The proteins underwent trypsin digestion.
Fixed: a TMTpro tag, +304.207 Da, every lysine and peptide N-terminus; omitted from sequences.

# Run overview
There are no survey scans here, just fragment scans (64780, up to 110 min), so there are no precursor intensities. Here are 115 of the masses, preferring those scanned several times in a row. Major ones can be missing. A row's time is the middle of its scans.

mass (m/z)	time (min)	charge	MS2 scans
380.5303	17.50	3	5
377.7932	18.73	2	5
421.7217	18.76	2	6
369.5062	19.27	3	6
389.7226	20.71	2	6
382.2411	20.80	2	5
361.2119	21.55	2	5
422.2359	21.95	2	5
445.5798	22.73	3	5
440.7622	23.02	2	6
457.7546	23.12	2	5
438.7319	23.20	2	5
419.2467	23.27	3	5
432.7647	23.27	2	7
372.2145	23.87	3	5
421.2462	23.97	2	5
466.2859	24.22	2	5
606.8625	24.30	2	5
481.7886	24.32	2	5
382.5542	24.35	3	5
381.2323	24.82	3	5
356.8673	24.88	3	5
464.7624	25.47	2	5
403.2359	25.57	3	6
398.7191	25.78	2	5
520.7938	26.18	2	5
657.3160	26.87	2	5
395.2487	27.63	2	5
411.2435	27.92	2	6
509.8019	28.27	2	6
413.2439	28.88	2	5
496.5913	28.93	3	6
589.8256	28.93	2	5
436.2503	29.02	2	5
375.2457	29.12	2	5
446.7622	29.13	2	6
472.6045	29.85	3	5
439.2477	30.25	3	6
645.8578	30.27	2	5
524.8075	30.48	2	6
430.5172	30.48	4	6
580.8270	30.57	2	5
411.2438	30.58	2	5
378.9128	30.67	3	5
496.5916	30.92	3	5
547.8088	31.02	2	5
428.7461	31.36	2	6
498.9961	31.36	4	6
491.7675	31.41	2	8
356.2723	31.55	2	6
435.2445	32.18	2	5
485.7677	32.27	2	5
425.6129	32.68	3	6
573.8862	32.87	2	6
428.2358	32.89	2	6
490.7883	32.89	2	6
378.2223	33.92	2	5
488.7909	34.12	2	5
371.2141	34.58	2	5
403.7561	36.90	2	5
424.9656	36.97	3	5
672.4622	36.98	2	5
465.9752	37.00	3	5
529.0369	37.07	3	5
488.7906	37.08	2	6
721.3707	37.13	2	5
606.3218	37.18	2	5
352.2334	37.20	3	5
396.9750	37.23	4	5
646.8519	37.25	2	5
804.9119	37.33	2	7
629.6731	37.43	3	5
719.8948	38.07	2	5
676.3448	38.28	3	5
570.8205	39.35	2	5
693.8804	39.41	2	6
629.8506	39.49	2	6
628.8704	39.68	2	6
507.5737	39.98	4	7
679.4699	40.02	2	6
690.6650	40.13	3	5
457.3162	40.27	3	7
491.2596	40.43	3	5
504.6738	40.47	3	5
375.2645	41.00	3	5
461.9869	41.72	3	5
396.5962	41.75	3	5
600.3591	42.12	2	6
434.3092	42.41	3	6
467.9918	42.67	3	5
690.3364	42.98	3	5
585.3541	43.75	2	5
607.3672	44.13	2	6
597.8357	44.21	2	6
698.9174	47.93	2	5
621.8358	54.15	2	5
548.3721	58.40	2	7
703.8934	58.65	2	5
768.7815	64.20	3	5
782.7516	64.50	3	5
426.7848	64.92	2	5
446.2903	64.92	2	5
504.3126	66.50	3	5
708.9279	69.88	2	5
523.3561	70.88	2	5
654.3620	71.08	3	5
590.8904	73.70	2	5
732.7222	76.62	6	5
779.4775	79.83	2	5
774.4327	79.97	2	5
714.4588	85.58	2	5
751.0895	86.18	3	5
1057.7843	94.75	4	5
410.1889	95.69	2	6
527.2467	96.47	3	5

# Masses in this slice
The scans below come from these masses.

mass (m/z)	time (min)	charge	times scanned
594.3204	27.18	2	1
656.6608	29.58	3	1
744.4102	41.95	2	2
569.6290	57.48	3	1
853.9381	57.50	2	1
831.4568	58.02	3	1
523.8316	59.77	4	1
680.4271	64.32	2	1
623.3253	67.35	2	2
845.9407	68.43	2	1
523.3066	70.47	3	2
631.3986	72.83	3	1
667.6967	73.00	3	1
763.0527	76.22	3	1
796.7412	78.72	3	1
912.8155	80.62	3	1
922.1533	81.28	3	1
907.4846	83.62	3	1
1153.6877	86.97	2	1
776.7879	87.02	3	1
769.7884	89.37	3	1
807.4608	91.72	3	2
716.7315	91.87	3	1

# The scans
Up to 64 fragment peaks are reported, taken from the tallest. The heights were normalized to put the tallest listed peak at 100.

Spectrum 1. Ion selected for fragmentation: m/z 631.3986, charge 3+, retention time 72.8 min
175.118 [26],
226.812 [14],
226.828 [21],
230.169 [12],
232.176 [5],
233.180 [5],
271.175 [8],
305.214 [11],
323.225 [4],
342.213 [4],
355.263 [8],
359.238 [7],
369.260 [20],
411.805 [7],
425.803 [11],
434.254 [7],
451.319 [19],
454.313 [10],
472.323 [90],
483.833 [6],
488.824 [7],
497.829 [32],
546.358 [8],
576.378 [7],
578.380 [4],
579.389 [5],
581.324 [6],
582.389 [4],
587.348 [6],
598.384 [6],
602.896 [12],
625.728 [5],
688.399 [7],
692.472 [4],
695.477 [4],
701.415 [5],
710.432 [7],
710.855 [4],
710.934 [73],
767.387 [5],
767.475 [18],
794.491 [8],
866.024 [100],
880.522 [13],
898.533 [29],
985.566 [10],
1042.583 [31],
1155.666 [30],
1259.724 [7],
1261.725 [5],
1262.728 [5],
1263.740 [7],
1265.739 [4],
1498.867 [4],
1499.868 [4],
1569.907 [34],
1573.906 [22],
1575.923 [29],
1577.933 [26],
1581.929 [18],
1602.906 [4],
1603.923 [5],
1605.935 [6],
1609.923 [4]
Fragment assignments: y1 at 175.12 | y2-NH3 at 271.18 | whole tag at 305.21 | y3-NH3 at 342.21 | y3 at 359.24 | b1²⁺ at 369.26 | b2²⁺ at 425.80 | b3²⁺ at 454.31 | y4 at 472.32 | b4-H2O²⁺ at 488.82 | b4²⁺ at 497.83 | b5²⁺ at 546.36 | y5 at 587.35 | b6²⁺ at 602.90 | p-NH3³⁺ at 625.73 | y6 at 688.40 | b8²⁺ at 710.93 | b9²⁺ at 767.48 | y8-H2O at 880.52 | y8 at 898.53 | y9 at 985.57 | y10 at 1042.58 | y11 at 1155.67
Top hit: KIGSPITDLALR
Certainty: 99%
Competing matches: -

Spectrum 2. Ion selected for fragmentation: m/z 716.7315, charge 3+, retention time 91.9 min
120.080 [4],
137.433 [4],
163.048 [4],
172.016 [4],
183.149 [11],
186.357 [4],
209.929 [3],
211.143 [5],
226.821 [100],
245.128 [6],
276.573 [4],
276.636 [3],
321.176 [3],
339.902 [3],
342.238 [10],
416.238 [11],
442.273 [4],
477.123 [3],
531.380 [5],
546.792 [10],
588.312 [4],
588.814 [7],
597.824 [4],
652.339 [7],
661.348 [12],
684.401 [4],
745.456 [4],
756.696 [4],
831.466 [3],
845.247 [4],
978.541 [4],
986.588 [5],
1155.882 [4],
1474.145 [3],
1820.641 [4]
Fragment assignments: no ion series assigned
Top hit: unassigned

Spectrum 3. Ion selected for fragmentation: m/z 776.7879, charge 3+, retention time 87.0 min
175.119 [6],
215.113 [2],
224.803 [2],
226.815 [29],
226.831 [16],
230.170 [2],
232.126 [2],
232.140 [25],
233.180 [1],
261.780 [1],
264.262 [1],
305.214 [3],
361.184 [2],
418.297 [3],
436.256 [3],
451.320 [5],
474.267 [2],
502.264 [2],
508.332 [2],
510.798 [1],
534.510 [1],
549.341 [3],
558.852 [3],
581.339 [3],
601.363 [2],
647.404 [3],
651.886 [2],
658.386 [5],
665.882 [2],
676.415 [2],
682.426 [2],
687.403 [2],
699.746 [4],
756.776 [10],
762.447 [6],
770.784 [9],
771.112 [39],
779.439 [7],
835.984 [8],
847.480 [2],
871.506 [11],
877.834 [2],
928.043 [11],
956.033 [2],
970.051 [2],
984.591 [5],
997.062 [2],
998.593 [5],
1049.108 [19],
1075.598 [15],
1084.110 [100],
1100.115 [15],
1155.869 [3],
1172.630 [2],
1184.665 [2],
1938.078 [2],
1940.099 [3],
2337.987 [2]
Fragment assignments: no ion series assigned
Top hit: no confident match

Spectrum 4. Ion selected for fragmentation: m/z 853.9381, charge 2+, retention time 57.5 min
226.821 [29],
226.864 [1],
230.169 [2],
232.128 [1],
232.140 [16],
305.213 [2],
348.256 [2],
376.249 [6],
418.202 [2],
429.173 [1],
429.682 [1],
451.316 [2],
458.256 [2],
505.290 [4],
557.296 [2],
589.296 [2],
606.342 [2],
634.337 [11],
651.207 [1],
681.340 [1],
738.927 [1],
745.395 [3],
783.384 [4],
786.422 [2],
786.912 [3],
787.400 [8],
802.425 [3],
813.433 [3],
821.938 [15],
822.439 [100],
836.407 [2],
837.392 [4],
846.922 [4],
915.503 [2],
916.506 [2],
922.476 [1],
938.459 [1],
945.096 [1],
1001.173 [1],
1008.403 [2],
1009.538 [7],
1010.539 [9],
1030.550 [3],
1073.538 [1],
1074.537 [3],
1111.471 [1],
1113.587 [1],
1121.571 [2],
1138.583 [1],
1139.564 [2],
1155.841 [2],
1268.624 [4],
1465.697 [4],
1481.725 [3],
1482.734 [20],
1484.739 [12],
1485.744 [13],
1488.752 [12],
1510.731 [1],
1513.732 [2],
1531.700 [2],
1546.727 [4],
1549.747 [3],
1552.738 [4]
Fragment assignments: y2 at 232.14 | whole tag at 305.21 | a1 at 348.26 | b1 at 376.25 | y4 at 418.20 | b2 at 505.29 | a3 at 606.34 | b3 at 634.34 | b5 at 802.43 | p-CH4SO²⁺ at 821.94 | b6 at 915.50 | y10-CH4SO at 1009.54 | y10-CH4SO+i at 1010.54 | y10 at 1073.54 | y11-CH4SO at 1138.58
Top hit: AEEPALNM(+15.99)LADGR
Certainty: 90%
Competing matches: -

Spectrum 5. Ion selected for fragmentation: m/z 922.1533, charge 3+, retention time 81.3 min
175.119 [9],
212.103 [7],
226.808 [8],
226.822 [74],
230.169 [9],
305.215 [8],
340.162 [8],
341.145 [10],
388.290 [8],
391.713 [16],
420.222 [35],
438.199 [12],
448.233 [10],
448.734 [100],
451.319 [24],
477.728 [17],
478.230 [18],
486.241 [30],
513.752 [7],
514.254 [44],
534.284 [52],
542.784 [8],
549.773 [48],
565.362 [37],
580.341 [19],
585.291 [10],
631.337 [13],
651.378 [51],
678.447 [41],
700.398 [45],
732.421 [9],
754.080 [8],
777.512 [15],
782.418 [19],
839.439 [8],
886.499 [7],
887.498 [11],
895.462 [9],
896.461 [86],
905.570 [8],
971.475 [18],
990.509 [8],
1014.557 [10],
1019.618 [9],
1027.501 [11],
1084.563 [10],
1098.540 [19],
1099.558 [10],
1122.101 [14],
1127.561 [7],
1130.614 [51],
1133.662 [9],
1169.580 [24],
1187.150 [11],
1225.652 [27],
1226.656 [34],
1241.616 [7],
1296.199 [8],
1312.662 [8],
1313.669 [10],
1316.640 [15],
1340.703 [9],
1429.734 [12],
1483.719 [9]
Fragment assignments: y1 at 175.12 | whole tag at 305.22 | b2 at 534.28 | b3 at 631.34 | y6 at 700.40 | y8 at 886.50 | b6 at 971.48 | y9 at 1014.56 | b7 at 1084.56 | y11 at 1225.65 | y11+i at 1226.66 | b9 at 1312.66 | b9+i at 1313.67
Top hit: DNPPQDLIDLNPNQSVPTLVDR
Certainty: 90%
Competing matches: -
Apparently also in the isolation window: GAFAMGGMAAFIPSKDEEHNNQVLNK/4 at m/z 922.99, with y1 at 451.32 | y2 at 565.36 | b3 at 580.34 | b4 at 651.38 | y3 at 678.45 | y4 at 777.51 | b5 at 782.42 | b6 at 839.44 | b7 at 896.46 | y5 at 905.57 | y6 at 1019.62 | b8 at 1027.50 | b9 at 1098.54 | y7 at 1133.66 | b10 at 1169.58 | b11 at 1316.64 | b12 at 1429.73

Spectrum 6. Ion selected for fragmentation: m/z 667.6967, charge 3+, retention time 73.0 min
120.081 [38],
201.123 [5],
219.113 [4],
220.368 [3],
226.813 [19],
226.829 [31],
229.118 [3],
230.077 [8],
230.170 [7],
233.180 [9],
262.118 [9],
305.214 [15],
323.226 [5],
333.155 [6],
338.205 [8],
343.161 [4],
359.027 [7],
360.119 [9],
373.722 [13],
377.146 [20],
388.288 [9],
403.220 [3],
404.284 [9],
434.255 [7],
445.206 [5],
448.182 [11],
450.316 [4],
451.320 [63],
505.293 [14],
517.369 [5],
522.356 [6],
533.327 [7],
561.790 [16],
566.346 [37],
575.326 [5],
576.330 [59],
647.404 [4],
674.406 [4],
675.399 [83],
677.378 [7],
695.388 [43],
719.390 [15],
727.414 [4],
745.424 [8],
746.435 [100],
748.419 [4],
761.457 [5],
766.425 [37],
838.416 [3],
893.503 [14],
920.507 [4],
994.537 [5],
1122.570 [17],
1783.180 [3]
Fragment assignments: F immonium at 120.08 | int DL-CO at 201.12 | int AF at 219.11 | int DL at 229.12 | int ND at 230.08 | int FN at 262.12 | whole tag at 305.21 | int AFN at 333.16 | int NDL at 343.16 | int FND at 377.15 | b1 at 434.26 | int AFND at 448.18 | y1 at 451.32 | b2 at 505.29 | y2 at 566.35 | b3 at 576.33 | a4 at 647.40 | b4 at 675.40 | y3-H2O at 677.38 | y3 at 695.39 | b5 at 746.44 | y4-H2O at 748.42 | y4 at 766.43 | b6 at 893.50 | y6 at 994.54 | b8 at 1122.57
Top hit: EAAVAFNDLAEDK
Certainty: 99%
Competing matches: -

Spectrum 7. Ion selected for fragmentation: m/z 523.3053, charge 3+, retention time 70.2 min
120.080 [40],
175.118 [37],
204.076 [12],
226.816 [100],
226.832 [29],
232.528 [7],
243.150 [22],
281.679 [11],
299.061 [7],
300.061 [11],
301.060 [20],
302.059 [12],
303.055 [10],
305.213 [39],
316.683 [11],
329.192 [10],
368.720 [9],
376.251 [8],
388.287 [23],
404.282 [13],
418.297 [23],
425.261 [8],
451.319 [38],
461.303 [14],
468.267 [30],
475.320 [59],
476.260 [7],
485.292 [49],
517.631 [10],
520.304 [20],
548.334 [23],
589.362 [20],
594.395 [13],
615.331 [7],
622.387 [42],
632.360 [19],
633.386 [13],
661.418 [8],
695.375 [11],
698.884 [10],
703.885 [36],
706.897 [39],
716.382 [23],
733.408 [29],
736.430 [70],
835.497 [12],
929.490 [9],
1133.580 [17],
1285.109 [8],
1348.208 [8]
Fragment assignments: F immonium at 120.08 | y1 at 175.12 | y4²⁺ at 243.15 | whole tag at 305.21 | y5²⁺ at 316.68 | b1 at 418.30 | y4-NH3 at 468.27 | b2 at 475.32 | y4 at 485.29 | p-NH3³⁺ at 517.63 | a3 at 594.40 | y5-NH3 at 615.33 | b3 at 622.39 | y5 at 632.36 | y6-NH3 at 716.38 | y6 at 733.41 | b4 at 736.43 | b5 at 835.50 | y8-NH3 at 929.49 | y10-NH3 at 1133.58
Top hit: IGFNVTFPGRR
Certainty: 99%
Competing matches: -

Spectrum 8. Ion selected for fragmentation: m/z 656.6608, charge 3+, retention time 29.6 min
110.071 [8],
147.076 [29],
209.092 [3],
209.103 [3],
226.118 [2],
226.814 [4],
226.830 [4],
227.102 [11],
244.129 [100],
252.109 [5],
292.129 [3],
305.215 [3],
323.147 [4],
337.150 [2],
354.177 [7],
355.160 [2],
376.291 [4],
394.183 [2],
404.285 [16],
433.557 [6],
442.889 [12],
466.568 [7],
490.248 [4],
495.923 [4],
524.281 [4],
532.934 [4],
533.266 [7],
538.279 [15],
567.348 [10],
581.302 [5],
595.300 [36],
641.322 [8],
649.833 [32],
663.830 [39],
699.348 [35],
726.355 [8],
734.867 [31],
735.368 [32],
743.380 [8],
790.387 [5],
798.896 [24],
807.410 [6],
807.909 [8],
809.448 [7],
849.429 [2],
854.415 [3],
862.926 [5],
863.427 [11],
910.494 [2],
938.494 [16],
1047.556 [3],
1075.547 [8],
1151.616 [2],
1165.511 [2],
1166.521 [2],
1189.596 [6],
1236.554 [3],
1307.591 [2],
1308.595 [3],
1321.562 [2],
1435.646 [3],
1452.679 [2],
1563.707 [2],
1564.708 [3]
Fragment assignments: H immonium at 110.07 | y1 at 147.08 | int HA at 209.10 | y2-H2O at 226.12 | y2-NH3 at 227.10 | y2 at 244.13 | int HN at 252.11 | int YAG at 292.13 | whole tag at 305.22 | int NHA at 323.15 | y3-H2O at 354.18 | y3-NH3 at 355.16 | a1 at 376.29 | int NHAA at 394.18 | b1 at 404.29 | b7²⁺ at 538.28 | b2 at 567.35 | b8²⁺ at 595.30 | b9²⁺ at 663.83 | b10²⁺ at 699.35 | b11-NH3²⁺ at 726.36 | b11²⁺ at 734.87 | b11²⁺+i at 735.37 | b12-NH3²⁺ at 790.39 | b12²⁺ at 798.90 | b5 at 809.45 | b13-NH3²⁺ at 854.42 | b13²⁺ at 862.93 | a6 at 910.49 | b6 at 938.49 | a7 at 1047.56 | b7 at 1075.55 | b8 at 1189.60
Top hit: VYAGNEHNHAAQQPQ
Certainty: 99%
Competing matches: -

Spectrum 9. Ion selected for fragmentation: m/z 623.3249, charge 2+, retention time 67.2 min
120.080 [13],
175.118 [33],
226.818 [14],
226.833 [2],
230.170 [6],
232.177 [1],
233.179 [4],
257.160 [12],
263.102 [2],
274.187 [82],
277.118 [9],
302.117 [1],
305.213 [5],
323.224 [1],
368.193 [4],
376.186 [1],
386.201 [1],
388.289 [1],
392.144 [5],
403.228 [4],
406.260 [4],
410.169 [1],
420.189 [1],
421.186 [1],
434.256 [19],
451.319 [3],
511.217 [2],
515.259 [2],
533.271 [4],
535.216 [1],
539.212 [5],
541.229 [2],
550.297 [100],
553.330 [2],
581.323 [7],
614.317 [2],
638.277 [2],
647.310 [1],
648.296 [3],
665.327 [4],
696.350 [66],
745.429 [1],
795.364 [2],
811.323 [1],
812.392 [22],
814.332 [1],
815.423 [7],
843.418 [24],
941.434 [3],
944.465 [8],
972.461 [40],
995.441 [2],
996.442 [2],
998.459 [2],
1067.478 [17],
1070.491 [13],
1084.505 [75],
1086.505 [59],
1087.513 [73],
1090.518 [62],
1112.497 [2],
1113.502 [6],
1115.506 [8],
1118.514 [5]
Fragment assignments: F immonium at 120.08 | y1 at 175.12 | y2-NH3 at 257.16 | int FD at 263.10 | y2 at 274.19 | int FE at 277.12 | whole tag at 305.21 | int FEV at 376.19 | y3-NH3 at 386.20 | int DFE at 392.14 | y3 at 403.23 | a1 at 406.26 | int FDF at 410.17 | b1 at 434.26 | y4-NH3 at 533.27 | int FDFE at 539.21 | y4 at 550.30 | a2 at 553.33 | b2 at 581.32 | p-H2O²⁺ at 614.32 | y5-H2O at 647.31 | y5-NH3 at 648.30 | y5 at 665.33 | b3 at 696.35 | y6-NH3 at 795.36 | y6 at 812.39 | a4 at 815.42 | b4 at 843.42 | a5 at 944.47 | b5 at 972.46
Top hit: EFDFEVR
Certainty: 99%
Competing matches: -

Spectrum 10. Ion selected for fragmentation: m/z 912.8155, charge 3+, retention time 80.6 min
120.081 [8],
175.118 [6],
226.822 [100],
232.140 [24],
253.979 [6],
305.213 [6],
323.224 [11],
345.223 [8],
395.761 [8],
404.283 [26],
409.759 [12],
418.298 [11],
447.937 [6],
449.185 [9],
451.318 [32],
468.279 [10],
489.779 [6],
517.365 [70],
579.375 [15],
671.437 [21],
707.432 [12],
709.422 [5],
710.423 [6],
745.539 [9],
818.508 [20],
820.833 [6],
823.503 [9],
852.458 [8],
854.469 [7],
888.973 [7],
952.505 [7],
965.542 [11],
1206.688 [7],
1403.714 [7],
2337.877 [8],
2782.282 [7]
Fragment assignments: F immonium at 120.08 | whole tag at 305.21 | b1 at 404.28 | int PGFM(+15.99) at 449.19 | y1 at 451.32 | b2 at 517.37 | y2 at 579.38 | b4 at 671.44 | y3 at 707.43 | b5 at 818.51 | y4 at 854.47 | b6 at 965.54 | b8 at 1206.69
Top hit: VIPGFM(+15.99)IQGGGFTEQM(+15.99)QQK
Certainty: 99%
Competing matches: -

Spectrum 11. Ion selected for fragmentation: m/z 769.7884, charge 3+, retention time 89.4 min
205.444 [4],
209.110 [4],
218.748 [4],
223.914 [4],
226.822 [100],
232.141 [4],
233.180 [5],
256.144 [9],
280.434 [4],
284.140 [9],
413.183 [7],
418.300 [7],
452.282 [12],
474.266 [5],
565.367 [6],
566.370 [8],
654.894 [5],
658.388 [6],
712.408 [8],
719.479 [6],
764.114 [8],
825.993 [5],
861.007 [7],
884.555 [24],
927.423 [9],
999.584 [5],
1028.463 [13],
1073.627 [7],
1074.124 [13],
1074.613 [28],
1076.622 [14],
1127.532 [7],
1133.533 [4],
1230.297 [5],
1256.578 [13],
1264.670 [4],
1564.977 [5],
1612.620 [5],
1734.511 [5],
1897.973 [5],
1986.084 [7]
Fragment assignments: y2 at 232.14 | b1 at 418.30 | y4 at 474.27 | b7²⁺ at 654.89 | y6 at 658.39 | b8²⁺ at 712.41 | p-NH3³⁺ at 764.11 | b11²⁺ at 861.01 | y8 at 884.56 | y9 at 999.58
Top hit: LKGNTGEN(+0.98)LLALLEGR
Certainty: 90%
Competing matches: -

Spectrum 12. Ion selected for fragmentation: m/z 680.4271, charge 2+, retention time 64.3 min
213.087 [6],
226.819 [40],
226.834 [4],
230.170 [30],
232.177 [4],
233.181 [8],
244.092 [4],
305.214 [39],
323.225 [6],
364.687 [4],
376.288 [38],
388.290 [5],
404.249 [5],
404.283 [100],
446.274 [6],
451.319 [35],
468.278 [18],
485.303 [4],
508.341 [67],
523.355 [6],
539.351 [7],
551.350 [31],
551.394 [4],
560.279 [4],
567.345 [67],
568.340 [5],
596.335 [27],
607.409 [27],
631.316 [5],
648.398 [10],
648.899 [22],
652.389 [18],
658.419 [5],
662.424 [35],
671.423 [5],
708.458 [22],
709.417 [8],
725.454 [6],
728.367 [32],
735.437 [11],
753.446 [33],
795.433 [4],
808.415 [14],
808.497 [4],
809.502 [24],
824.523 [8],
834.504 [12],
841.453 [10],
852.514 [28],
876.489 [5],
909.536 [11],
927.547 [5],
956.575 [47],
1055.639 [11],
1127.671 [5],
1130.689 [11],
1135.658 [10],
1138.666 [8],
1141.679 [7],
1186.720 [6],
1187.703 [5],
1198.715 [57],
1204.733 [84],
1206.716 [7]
Fragment assignments: whole tag at 305.21 | a1 at 376.29 | b1 at 404.28 | y1 at 451.32 | y2 at 508.34 | a2 at 523.36 | b2 at 551.35 | y3 at 607.41 | p-H2O²⁺ at 671.42 | y4 at 708.46 | a4 at 725.45 | b4-H2O at 735.44 | b4 at 753.45 | y5 at 809.50 | a5 at 824.52 | b5-H2O at 834.50 | b5 at 852.51 | b6 at 909.54 | y6 at 956.58
Top hit: VFTTVGK
Certainty: 99%
Competing matches: -

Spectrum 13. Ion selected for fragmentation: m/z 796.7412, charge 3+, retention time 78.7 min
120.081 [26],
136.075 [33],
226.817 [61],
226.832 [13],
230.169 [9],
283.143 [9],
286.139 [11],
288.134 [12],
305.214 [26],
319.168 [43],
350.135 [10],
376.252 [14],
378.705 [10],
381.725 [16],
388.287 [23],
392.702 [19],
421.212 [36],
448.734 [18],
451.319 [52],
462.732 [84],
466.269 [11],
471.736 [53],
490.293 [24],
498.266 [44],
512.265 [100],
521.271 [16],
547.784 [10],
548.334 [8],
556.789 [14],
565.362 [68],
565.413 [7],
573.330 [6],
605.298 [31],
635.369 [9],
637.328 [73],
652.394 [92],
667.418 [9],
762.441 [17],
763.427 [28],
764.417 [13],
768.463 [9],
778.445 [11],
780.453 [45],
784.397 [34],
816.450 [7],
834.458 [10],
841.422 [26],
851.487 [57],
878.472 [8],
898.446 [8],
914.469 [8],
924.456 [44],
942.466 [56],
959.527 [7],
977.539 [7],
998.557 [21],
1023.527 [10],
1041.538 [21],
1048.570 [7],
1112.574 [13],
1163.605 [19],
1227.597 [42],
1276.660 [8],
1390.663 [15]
Fragment assignments: F immonium at 120.08 | Y immonium at 136.08 | int VAD at 286.14 | whole tag at 305.21 | int ADY at 350.14 | b1 at 376.25 | y4-H2O²⁺ at 381.73 | y1 at 451.32 | b2 at 490.29 | y2-NH3 at 548.33 | y2 at 565.36 | b3-CH4SO at 573.33 | y3-NH3 at 635.37 | b3 at 637.33 | y3 at 652.39 | y4-H2O at 762.44 | y4-NH3 at 763.43 | y4 at 780.45 | b4 at 784.40 | y5-NH3 at 834.46 | b5 at 841.42 | y5 at 851.49 | b6-CH4SO at 878.47 | a6 at 914.47 | b6-H2O at 924.46 | b6 at 942.47 | b7-CH4SO at 977.54 | y6 at 998.56 | b7-H2O at 1023.53 | b7 at 1041.54 | b8-CH4SO at 1048.57 | b8 at 1112.57 | b9-CH4SO at 1163.61 | b9 at 1227.60 | b10 at 1390.66
Top hit: ANM(+15.99)FGTVADYFAQSNK
Certainty: 99%
Competing matches: -

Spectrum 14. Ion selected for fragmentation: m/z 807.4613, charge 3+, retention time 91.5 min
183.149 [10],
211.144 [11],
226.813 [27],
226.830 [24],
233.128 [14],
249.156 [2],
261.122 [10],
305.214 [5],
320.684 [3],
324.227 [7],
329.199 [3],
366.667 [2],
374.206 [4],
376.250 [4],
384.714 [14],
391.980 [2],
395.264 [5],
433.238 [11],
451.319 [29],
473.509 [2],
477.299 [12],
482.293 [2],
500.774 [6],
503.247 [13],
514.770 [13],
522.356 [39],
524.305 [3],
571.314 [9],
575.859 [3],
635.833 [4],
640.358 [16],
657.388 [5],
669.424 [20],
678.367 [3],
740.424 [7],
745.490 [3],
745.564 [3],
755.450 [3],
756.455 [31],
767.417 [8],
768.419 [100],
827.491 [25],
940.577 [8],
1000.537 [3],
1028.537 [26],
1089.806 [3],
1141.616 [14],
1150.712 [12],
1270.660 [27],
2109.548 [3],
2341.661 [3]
Fragment assignments: int PL-CO at 183.15 | int PL at 211.14 | int PY-CO at 233.13 | int PY at 261.12 | whole tag at 305.21 | int PLL at 324.23 | int PYI at 374.21 | b1 at 376.25 | int PLLA at 395.26 | y1 at 451.32 | b2 at 477.30 | int PLLAS at 482.29 | int PYIE at 503.25 | y2 at 522.36 | y8²⁺ at 575.86 | b3 at 640.36 | y3 at 669.42 | a4 at 740.42 | y4 at 756.46 | b4 at 768.42 | y5 at 827.49 | y6 at 940.58 | a6 at 1000.54 | b6 at 1028.54 | b7 at 1141.62 | y8 at 1150.71 | b8 at 1270.66
Top hit: ATYQPYIEPLLASFAK
Certainty: 99%
Competing matches: -

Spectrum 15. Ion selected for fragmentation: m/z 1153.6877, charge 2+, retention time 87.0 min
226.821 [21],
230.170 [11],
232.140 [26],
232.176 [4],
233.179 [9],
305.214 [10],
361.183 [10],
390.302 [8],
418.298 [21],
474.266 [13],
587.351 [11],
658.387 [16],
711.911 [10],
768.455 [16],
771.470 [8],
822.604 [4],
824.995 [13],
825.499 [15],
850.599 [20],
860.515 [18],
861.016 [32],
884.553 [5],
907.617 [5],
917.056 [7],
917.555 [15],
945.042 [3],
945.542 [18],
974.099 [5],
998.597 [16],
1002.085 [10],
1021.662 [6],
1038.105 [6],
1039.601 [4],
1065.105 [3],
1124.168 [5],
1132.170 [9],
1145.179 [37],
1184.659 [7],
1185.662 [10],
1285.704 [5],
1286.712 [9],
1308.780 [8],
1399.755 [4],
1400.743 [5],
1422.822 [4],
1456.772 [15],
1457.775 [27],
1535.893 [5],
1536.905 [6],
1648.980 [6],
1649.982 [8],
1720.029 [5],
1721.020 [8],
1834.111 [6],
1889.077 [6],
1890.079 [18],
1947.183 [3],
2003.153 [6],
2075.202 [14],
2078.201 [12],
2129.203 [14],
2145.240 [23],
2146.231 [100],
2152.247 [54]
Compared with scan 11, this peptide measures about 0.98 Da lighter. The peaks in common include scan 11's b1, y2, y4, y6 and y8. Shifted by that mass, divided by the ion's charge: scan 11's b8²⁺ to 711.91, b11²⁺ to 860.52, y9 to 998.60.
Fragment assignments: y2 at 232.14 | whole tag at 305.21 | y3 at 361.18 | a1 at 390.30 | b1 at 418.30 | y4 at 474.27 | y5 at 587.35 | y6 at 658.39 | b8²⁺ at 711.91 | b9²⁺ at 768.46 | y7 at 771.47 | a2 at 822.60 | b10²⁺ at 825.00 | b10²⁺+i at 825.50 | b2 at 850.60 | b11²⁺ at 860.52 | b11²⁺+i at 861.02 | y8 at 884.55 | b3 at 907.62 | b12²⁺ at 917.06 | b12²⁺+i at 917.56 | y15²⁺ at 945.04 | y9 at 998.60 | b4 at 1021.66 | p-NH3²⁺ at 1145.18 | y11 at 1184.66 | y11+i at 1185.66 | y12 at 1285.70 | b7 at 1308.78 | y13 at 1399.76 | b8 at 1422.82 | y14 at 1456.77 | b9 at 1535.89 | b9+i at 1536.91 | b10 at 1648.98 | b10+i at 1649.98 | b11 at 1720.03 | b11+i at 1721.02 | y15 at 1889.08
Top hit: LKGNTGENLLALLEGR
Certainty: 99%
Competing matches: -

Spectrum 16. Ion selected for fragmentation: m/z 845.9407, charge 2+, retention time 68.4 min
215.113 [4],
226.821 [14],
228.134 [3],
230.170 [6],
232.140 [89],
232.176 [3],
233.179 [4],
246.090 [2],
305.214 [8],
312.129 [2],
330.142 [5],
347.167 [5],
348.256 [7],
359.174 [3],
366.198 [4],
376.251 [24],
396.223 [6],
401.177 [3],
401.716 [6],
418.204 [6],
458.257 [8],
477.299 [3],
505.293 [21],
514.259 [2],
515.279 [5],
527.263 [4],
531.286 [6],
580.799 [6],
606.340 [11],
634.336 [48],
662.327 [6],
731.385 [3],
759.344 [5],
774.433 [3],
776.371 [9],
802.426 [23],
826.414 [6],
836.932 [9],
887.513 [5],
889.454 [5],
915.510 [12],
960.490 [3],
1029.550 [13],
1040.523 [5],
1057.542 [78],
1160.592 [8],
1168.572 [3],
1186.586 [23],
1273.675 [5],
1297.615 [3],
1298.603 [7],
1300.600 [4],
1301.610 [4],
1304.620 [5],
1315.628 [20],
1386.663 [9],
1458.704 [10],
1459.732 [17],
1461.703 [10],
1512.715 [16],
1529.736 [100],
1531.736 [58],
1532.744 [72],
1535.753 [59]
Relative to scan 4, this peptide measures about 15.99 Da lighter. The peaks in common include that scan's b1, b2, b3, b5, b6, y2 and y4. Shifted by that mass: scan 4's y10 to 1057.54.
Fragment assignments: y2-NH3 at 215.11 | int LN at 228.13 | y2 at 232.14 | int NM at 246.09 | whole tag at 305.21 | y3-NH3 at 330.14 | y3 at 347.17 | a1 at 348.26 | int LNM at 359.17 | b1 at 376.25 | int PALN at 396.22 | y4-NH3 at 401.18 | y4 at 418.20 | a2 at 477.30 | b2 at 505.29 | y5-NH3 at 514.26 | int PALNM at 527.26 | y5 at 531.29 | a3 at 606.34 | b3 at 634.34 | y6 at 662.33 | b4 at 731.39 | y7-NH3 at 759.34 | a5 at 774.43 | y7 at 776.37 | b5 at 802.43 | p-H2O²⁺ at 836.93 | a6 at 887.51 | y8 at 889.45 | b6 at 915.51 | y9 at 960.49 | b7 at 1029.55 | y10-NH3 at 1040.52 | y10 at 1057.54 | b8 at 1160.59 | y11-H2O at 1168.57 | y11 at 1186.59 | b9 at 1273.68 | y12-H2O at 1297.62 | y12-NH3 at 1298.60 | y12 at 1315.63 | b11 at 1459.73
Top hit: AEEPALNMLADGR
Certainty: 99%
Competing matches: -

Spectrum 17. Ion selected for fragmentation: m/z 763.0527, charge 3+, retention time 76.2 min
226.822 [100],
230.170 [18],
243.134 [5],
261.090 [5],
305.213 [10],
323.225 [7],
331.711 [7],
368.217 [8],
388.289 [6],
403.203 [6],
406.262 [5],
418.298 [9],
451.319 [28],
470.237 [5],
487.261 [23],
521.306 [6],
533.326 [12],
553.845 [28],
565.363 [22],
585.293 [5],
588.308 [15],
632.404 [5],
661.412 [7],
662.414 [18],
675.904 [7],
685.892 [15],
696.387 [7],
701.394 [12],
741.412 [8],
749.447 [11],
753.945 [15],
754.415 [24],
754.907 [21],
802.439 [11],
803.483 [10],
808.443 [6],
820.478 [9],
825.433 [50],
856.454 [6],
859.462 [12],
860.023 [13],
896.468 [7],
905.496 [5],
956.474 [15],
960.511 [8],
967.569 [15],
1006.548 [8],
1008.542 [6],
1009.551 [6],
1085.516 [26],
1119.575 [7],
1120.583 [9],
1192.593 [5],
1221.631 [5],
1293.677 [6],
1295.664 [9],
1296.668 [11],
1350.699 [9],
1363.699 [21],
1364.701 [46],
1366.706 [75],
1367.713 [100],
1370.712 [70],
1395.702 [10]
Fragment assignments: whole tag at 305.21 | b1 at 418.30 | y4-NH3 at 470.24 | y4 at 487.26 | b2 at 533.33 | y5 at 588.31 | b3 at 696.39 | y6 at 701.39 | y7 at 802.44 | b4 at 825.43 | y8 at 859.46 | b5 at 956.47 | y9 at 960.51 | b6 at 1085.52
Top hit: LDYEMELETGTLTPSQR
Certainty: 99%
Competing matches: -

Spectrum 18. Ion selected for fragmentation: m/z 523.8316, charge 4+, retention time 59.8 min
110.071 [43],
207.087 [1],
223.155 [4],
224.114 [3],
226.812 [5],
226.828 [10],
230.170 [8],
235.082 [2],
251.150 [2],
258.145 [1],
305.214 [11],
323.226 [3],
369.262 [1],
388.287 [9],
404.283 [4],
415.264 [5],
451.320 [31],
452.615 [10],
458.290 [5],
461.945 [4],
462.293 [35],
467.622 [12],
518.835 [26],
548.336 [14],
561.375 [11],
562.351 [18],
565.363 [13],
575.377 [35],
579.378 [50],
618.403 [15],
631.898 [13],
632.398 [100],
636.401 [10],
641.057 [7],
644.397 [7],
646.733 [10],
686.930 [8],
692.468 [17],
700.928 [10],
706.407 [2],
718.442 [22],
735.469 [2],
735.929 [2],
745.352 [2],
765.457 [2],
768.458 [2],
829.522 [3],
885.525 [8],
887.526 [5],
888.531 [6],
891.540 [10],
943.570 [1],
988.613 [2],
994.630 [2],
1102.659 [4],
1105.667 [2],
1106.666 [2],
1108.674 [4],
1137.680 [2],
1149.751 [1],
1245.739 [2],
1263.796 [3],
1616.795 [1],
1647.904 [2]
Fragment assignments: H immonium at 110.07 | int HI-CO at 223.16 | int HI at 251.15 | whole tag at 305.21 | b1²⁺ at 369.26 | y4²⁺ at 415.26 | y1 at 451.32 | b3²⁺ at 462.29 | b7³⁺ at 467.62 | b4²⁺ at 518.84 | y2-NH3 at 562.35 | b5²⁺ at 575.38 | y2 at 579.38 | b6²⁺ at 632.40 | y3 at 692.47 | b7²⁺ at 700.93 | y4 at 829.52 | y5 at 943.57 | b5 at 1149.75 | b6 at 1263.80
Top hit: KADLLNHIQK
Certainty: 99%
Competing matches: -

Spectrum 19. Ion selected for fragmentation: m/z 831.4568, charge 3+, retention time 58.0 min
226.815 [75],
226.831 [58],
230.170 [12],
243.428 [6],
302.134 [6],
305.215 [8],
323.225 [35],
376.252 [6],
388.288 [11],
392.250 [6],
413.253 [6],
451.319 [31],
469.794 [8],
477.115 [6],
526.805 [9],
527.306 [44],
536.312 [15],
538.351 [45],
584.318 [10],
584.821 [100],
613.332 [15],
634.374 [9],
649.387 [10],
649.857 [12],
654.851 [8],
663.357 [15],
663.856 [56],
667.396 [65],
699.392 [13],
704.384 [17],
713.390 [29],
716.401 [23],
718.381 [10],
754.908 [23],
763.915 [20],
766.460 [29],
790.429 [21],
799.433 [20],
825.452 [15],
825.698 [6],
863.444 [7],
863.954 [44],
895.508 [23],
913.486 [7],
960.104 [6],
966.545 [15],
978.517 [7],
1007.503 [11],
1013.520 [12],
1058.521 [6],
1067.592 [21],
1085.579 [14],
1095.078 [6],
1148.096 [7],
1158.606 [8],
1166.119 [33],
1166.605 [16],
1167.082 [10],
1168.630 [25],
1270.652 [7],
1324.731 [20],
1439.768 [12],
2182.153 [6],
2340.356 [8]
Fragment assignments: no ion series assigned
Top hit: no reliable match

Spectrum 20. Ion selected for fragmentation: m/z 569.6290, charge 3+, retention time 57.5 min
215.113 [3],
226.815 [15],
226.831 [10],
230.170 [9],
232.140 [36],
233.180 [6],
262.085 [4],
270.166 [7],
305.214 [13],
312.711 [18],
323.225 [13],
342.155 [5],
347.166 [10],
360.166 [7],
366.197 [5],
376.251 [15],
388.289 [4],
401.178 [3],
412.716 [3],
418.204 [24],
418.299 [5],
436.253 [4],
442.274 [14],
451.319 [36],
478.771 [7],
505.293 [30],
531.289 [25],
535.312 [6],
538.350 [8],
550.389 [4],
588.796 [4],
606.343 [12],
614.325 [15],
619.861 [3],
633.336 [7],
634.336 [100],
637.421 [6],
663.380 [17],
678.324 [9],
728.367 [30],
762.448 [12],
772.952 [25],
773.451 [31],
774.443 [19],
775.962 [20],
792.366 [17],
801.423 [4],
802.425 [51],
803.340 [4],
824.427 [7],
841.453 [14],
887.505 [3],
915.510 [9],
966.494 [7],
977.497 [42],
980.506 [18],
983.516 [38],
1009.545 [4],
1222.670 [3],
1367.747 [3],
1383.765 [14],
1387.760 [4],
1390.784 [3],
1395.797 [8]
The same neutral mass as scan 4, at another charge and at about the same time. Recurring here: scan 4's b1, b2, b3, b5, b6, y2 and y4.
Fragment assignments: y2-NH3 at 215.11 | y2 at 232.14 | whole tag at 305.21 | y3 at 347.17 | b1 at 376.25 | y4-NH3 at 401.18 | y4 at 418.20 | b2 at 505.29 | y5 at 531.29 | a3 at 606.34 | y6-CH4SO at 614.33 | b3 at 634.34 | y6 at 678.32 | y7-CH4SO at 728.37 | y7 at 792.37 | b5 at 802.43 | y8-CH4SO at 841.45 | b6 at 915.51 | y10-CH4SO at 1009.55
Top hit: AEEPALNM(+15.99)LADGR
Certainty: 99%
Competing matches: -

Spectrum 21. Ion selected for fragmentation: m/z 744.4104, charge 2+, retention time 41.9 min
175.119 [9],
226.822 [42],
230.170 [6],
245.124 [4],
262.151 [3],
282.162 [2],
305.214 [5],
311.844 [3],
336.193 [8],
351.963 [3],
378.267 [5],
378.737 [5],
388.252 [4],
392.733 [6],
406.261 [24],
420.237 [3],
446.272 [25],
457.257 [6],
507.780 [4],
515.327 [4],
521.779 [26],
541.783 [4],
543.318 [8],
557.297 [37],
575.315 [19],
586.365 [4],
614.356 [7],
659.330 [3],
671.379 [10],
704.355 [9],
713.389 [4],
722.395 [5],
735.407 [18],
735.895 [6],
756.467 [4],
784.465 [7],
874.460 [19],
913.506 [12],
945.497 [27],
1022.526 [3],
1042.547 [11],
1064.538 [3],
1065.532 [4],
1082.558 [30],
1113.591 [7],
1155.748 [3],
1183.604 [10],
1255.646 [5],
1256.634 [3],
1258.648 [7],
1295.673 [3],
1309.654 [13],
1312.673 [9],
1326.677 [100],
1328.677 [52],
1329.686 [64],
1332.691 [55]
Fragment assignments: y1 at 175.12 | y2-NH3 at 245.12 | y2 at 262.15 | whole tag at 305.21 | a1 at 378.27 | b5²⁺ at 392.73 | b1 at 406.26 | y4 at 446.27 | b6²⁺ at 457.26 | a2 at 515.33 | b7²⁺ at 521.78 | y10²⁺ at 541.78 | b2 at 543.32 | b8²⁺ at 557.30 | y5 at 575.32 | a3 at 586.37 | b3 at 614.36 | b4 at 671.38 | y6 at 704.36 | p-H2O²⁺ at 735.41 | p-NH3²⁺ at 735.90 | a5 at 756.47 | b5 at 784.47 | y8 at 874.46 | b6 at 913.51 | y9 at 945.50 | b7 at 1042.55 | y10-H2O at 1064.54 | y10-NH3 at 1065.53 | y10 at 1082.56 | b8 at 1113.59
Top hit: THAGIEQ(+0.98)AISR
Certainty: 99%
Competing matches: -

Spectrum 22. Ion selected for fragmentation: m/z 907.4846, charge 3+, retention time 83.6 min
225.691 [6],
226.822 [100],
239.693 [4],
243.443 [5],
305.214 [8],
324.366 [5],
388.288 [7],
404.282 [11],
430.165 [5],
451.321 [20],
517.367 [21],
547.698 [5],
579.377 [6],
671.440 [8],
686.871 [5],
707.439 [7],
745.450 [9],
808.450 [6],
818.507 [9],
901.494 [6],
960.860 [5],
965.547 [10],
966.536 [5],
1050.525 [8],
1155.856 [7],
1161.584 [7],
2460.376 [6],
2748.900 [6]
Relative to scan 10, this peptide measures about 15.99 Da lighter. Shared peaks include scan 10's b1, b2, b4, b5, b6, y1, y2 and y3.
Fragment assignments: whole tag at 305.21 | b1 at 404.28 | y1 at 451.32 | b2 at 517.37 | y2 at 579.38 | b4 at 671.44 | y3 at 707.44 | b5 at 818.51 | b6 at 965.55 | y5 at 966.54
Top hit: VIPGFM(+15.99)IQGGGFTEQMQQK
Certainty: 99%
Competing matches: -

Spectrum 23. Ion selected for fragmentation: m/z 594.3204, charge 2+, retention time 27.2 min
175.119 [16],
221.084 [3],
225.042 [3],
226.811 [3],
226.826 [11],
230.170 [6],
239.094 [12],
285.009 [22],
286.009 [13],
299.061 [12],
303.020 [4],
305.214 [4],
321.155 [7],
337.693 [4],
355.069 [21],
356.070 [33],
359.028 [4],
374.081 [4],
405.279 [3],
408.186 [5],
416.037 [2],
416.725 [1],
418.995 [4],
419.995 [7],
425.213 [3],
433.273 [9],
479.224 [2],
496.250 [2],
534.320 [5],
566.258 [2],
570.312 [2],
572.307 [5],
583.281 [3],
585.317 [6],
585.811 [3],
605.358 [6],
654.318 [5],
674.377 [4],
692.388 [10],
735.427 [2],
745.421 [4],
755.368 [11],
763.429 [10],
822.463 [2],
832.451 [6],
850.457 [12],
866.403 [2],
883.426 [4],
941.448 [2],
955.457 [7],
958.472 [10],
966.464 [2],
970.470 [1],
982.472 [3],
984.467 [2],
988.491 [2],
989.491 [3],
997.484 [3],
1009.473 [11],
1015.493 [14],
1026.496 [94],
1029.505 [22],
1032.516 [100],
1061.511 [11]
Fragment assignments: y1 at 175.12 | whole tag at 305.21 | y2-NH3 at 321.16 | a1 at 405.28 | y3-NH3 at 408.19 | y3 at 425.21 | b1 at 433.27 | y4-NH3 at 479.22 | y4 at 496.25 | b2 at 534.32 | y5-NH3 at 566.26 | y5 at 583.28 | p-H2O²⁺ at 585.32 | p-NH3²⁺ at 585.81 | b3 at 605.36 | y6 at 654.32 | b4-H2O at 674.38 | b4 at 692.39 | a5 at 735.43 | b5-H2O at 745.42 | y7 at 755.37 | b5 at 763.43 | a6 at 822.46 | b6-H2O at 832.45 | b6 at 850.46
Top hit: QTASASYR
Certainty: 99%
Competing matches: -

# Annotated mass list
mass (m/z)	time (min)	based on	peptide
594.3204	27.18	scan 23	QTASASYR
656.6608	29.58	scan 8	VYAGNEHNHAAQQPQ
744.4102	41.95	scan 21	THAGIEQ(+0.98)AISR
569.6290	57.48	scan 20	AEEPALNM(+15.99)LADGR
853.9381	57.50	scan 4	AEEPALNM(+15.99)LADGR
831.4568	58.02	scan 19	unlabelled
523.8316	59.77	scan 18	KADLLNHIQK
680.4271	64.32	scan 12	VFTTVGK
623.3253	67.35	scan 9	EFDFEVR
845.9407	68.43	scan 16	AEEPALNMLADGR
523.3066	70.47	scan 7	IGFNVTFPGRR
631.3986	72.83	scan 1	KIGSPITDLALR
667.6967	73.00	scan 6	EAAVAFNDLAEDK
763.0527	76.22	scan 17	LDYEMELETGTLTPSQR
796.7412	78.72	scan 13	ANM(+15.99)FGTVADYFAQSNK
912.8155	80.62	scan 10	VIPGFM(+15.99)IQGGGFTEQM(+15.99)QQK
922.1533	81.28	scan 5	DNPPQDLIDLNPNQSVPTLVDR
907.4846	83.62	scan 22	VIPGFM(+15.99)IQGGGFTEQMQQK
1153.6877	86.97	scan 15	LKGNTGENLLALLEGR
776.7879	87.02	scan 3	unlabelled
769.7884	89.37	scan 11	LKGNTGEN(+0.98)LLALLEGR
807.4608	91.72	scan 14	ATYQPYIEPLLASFAK
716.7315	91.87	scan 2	unlabelled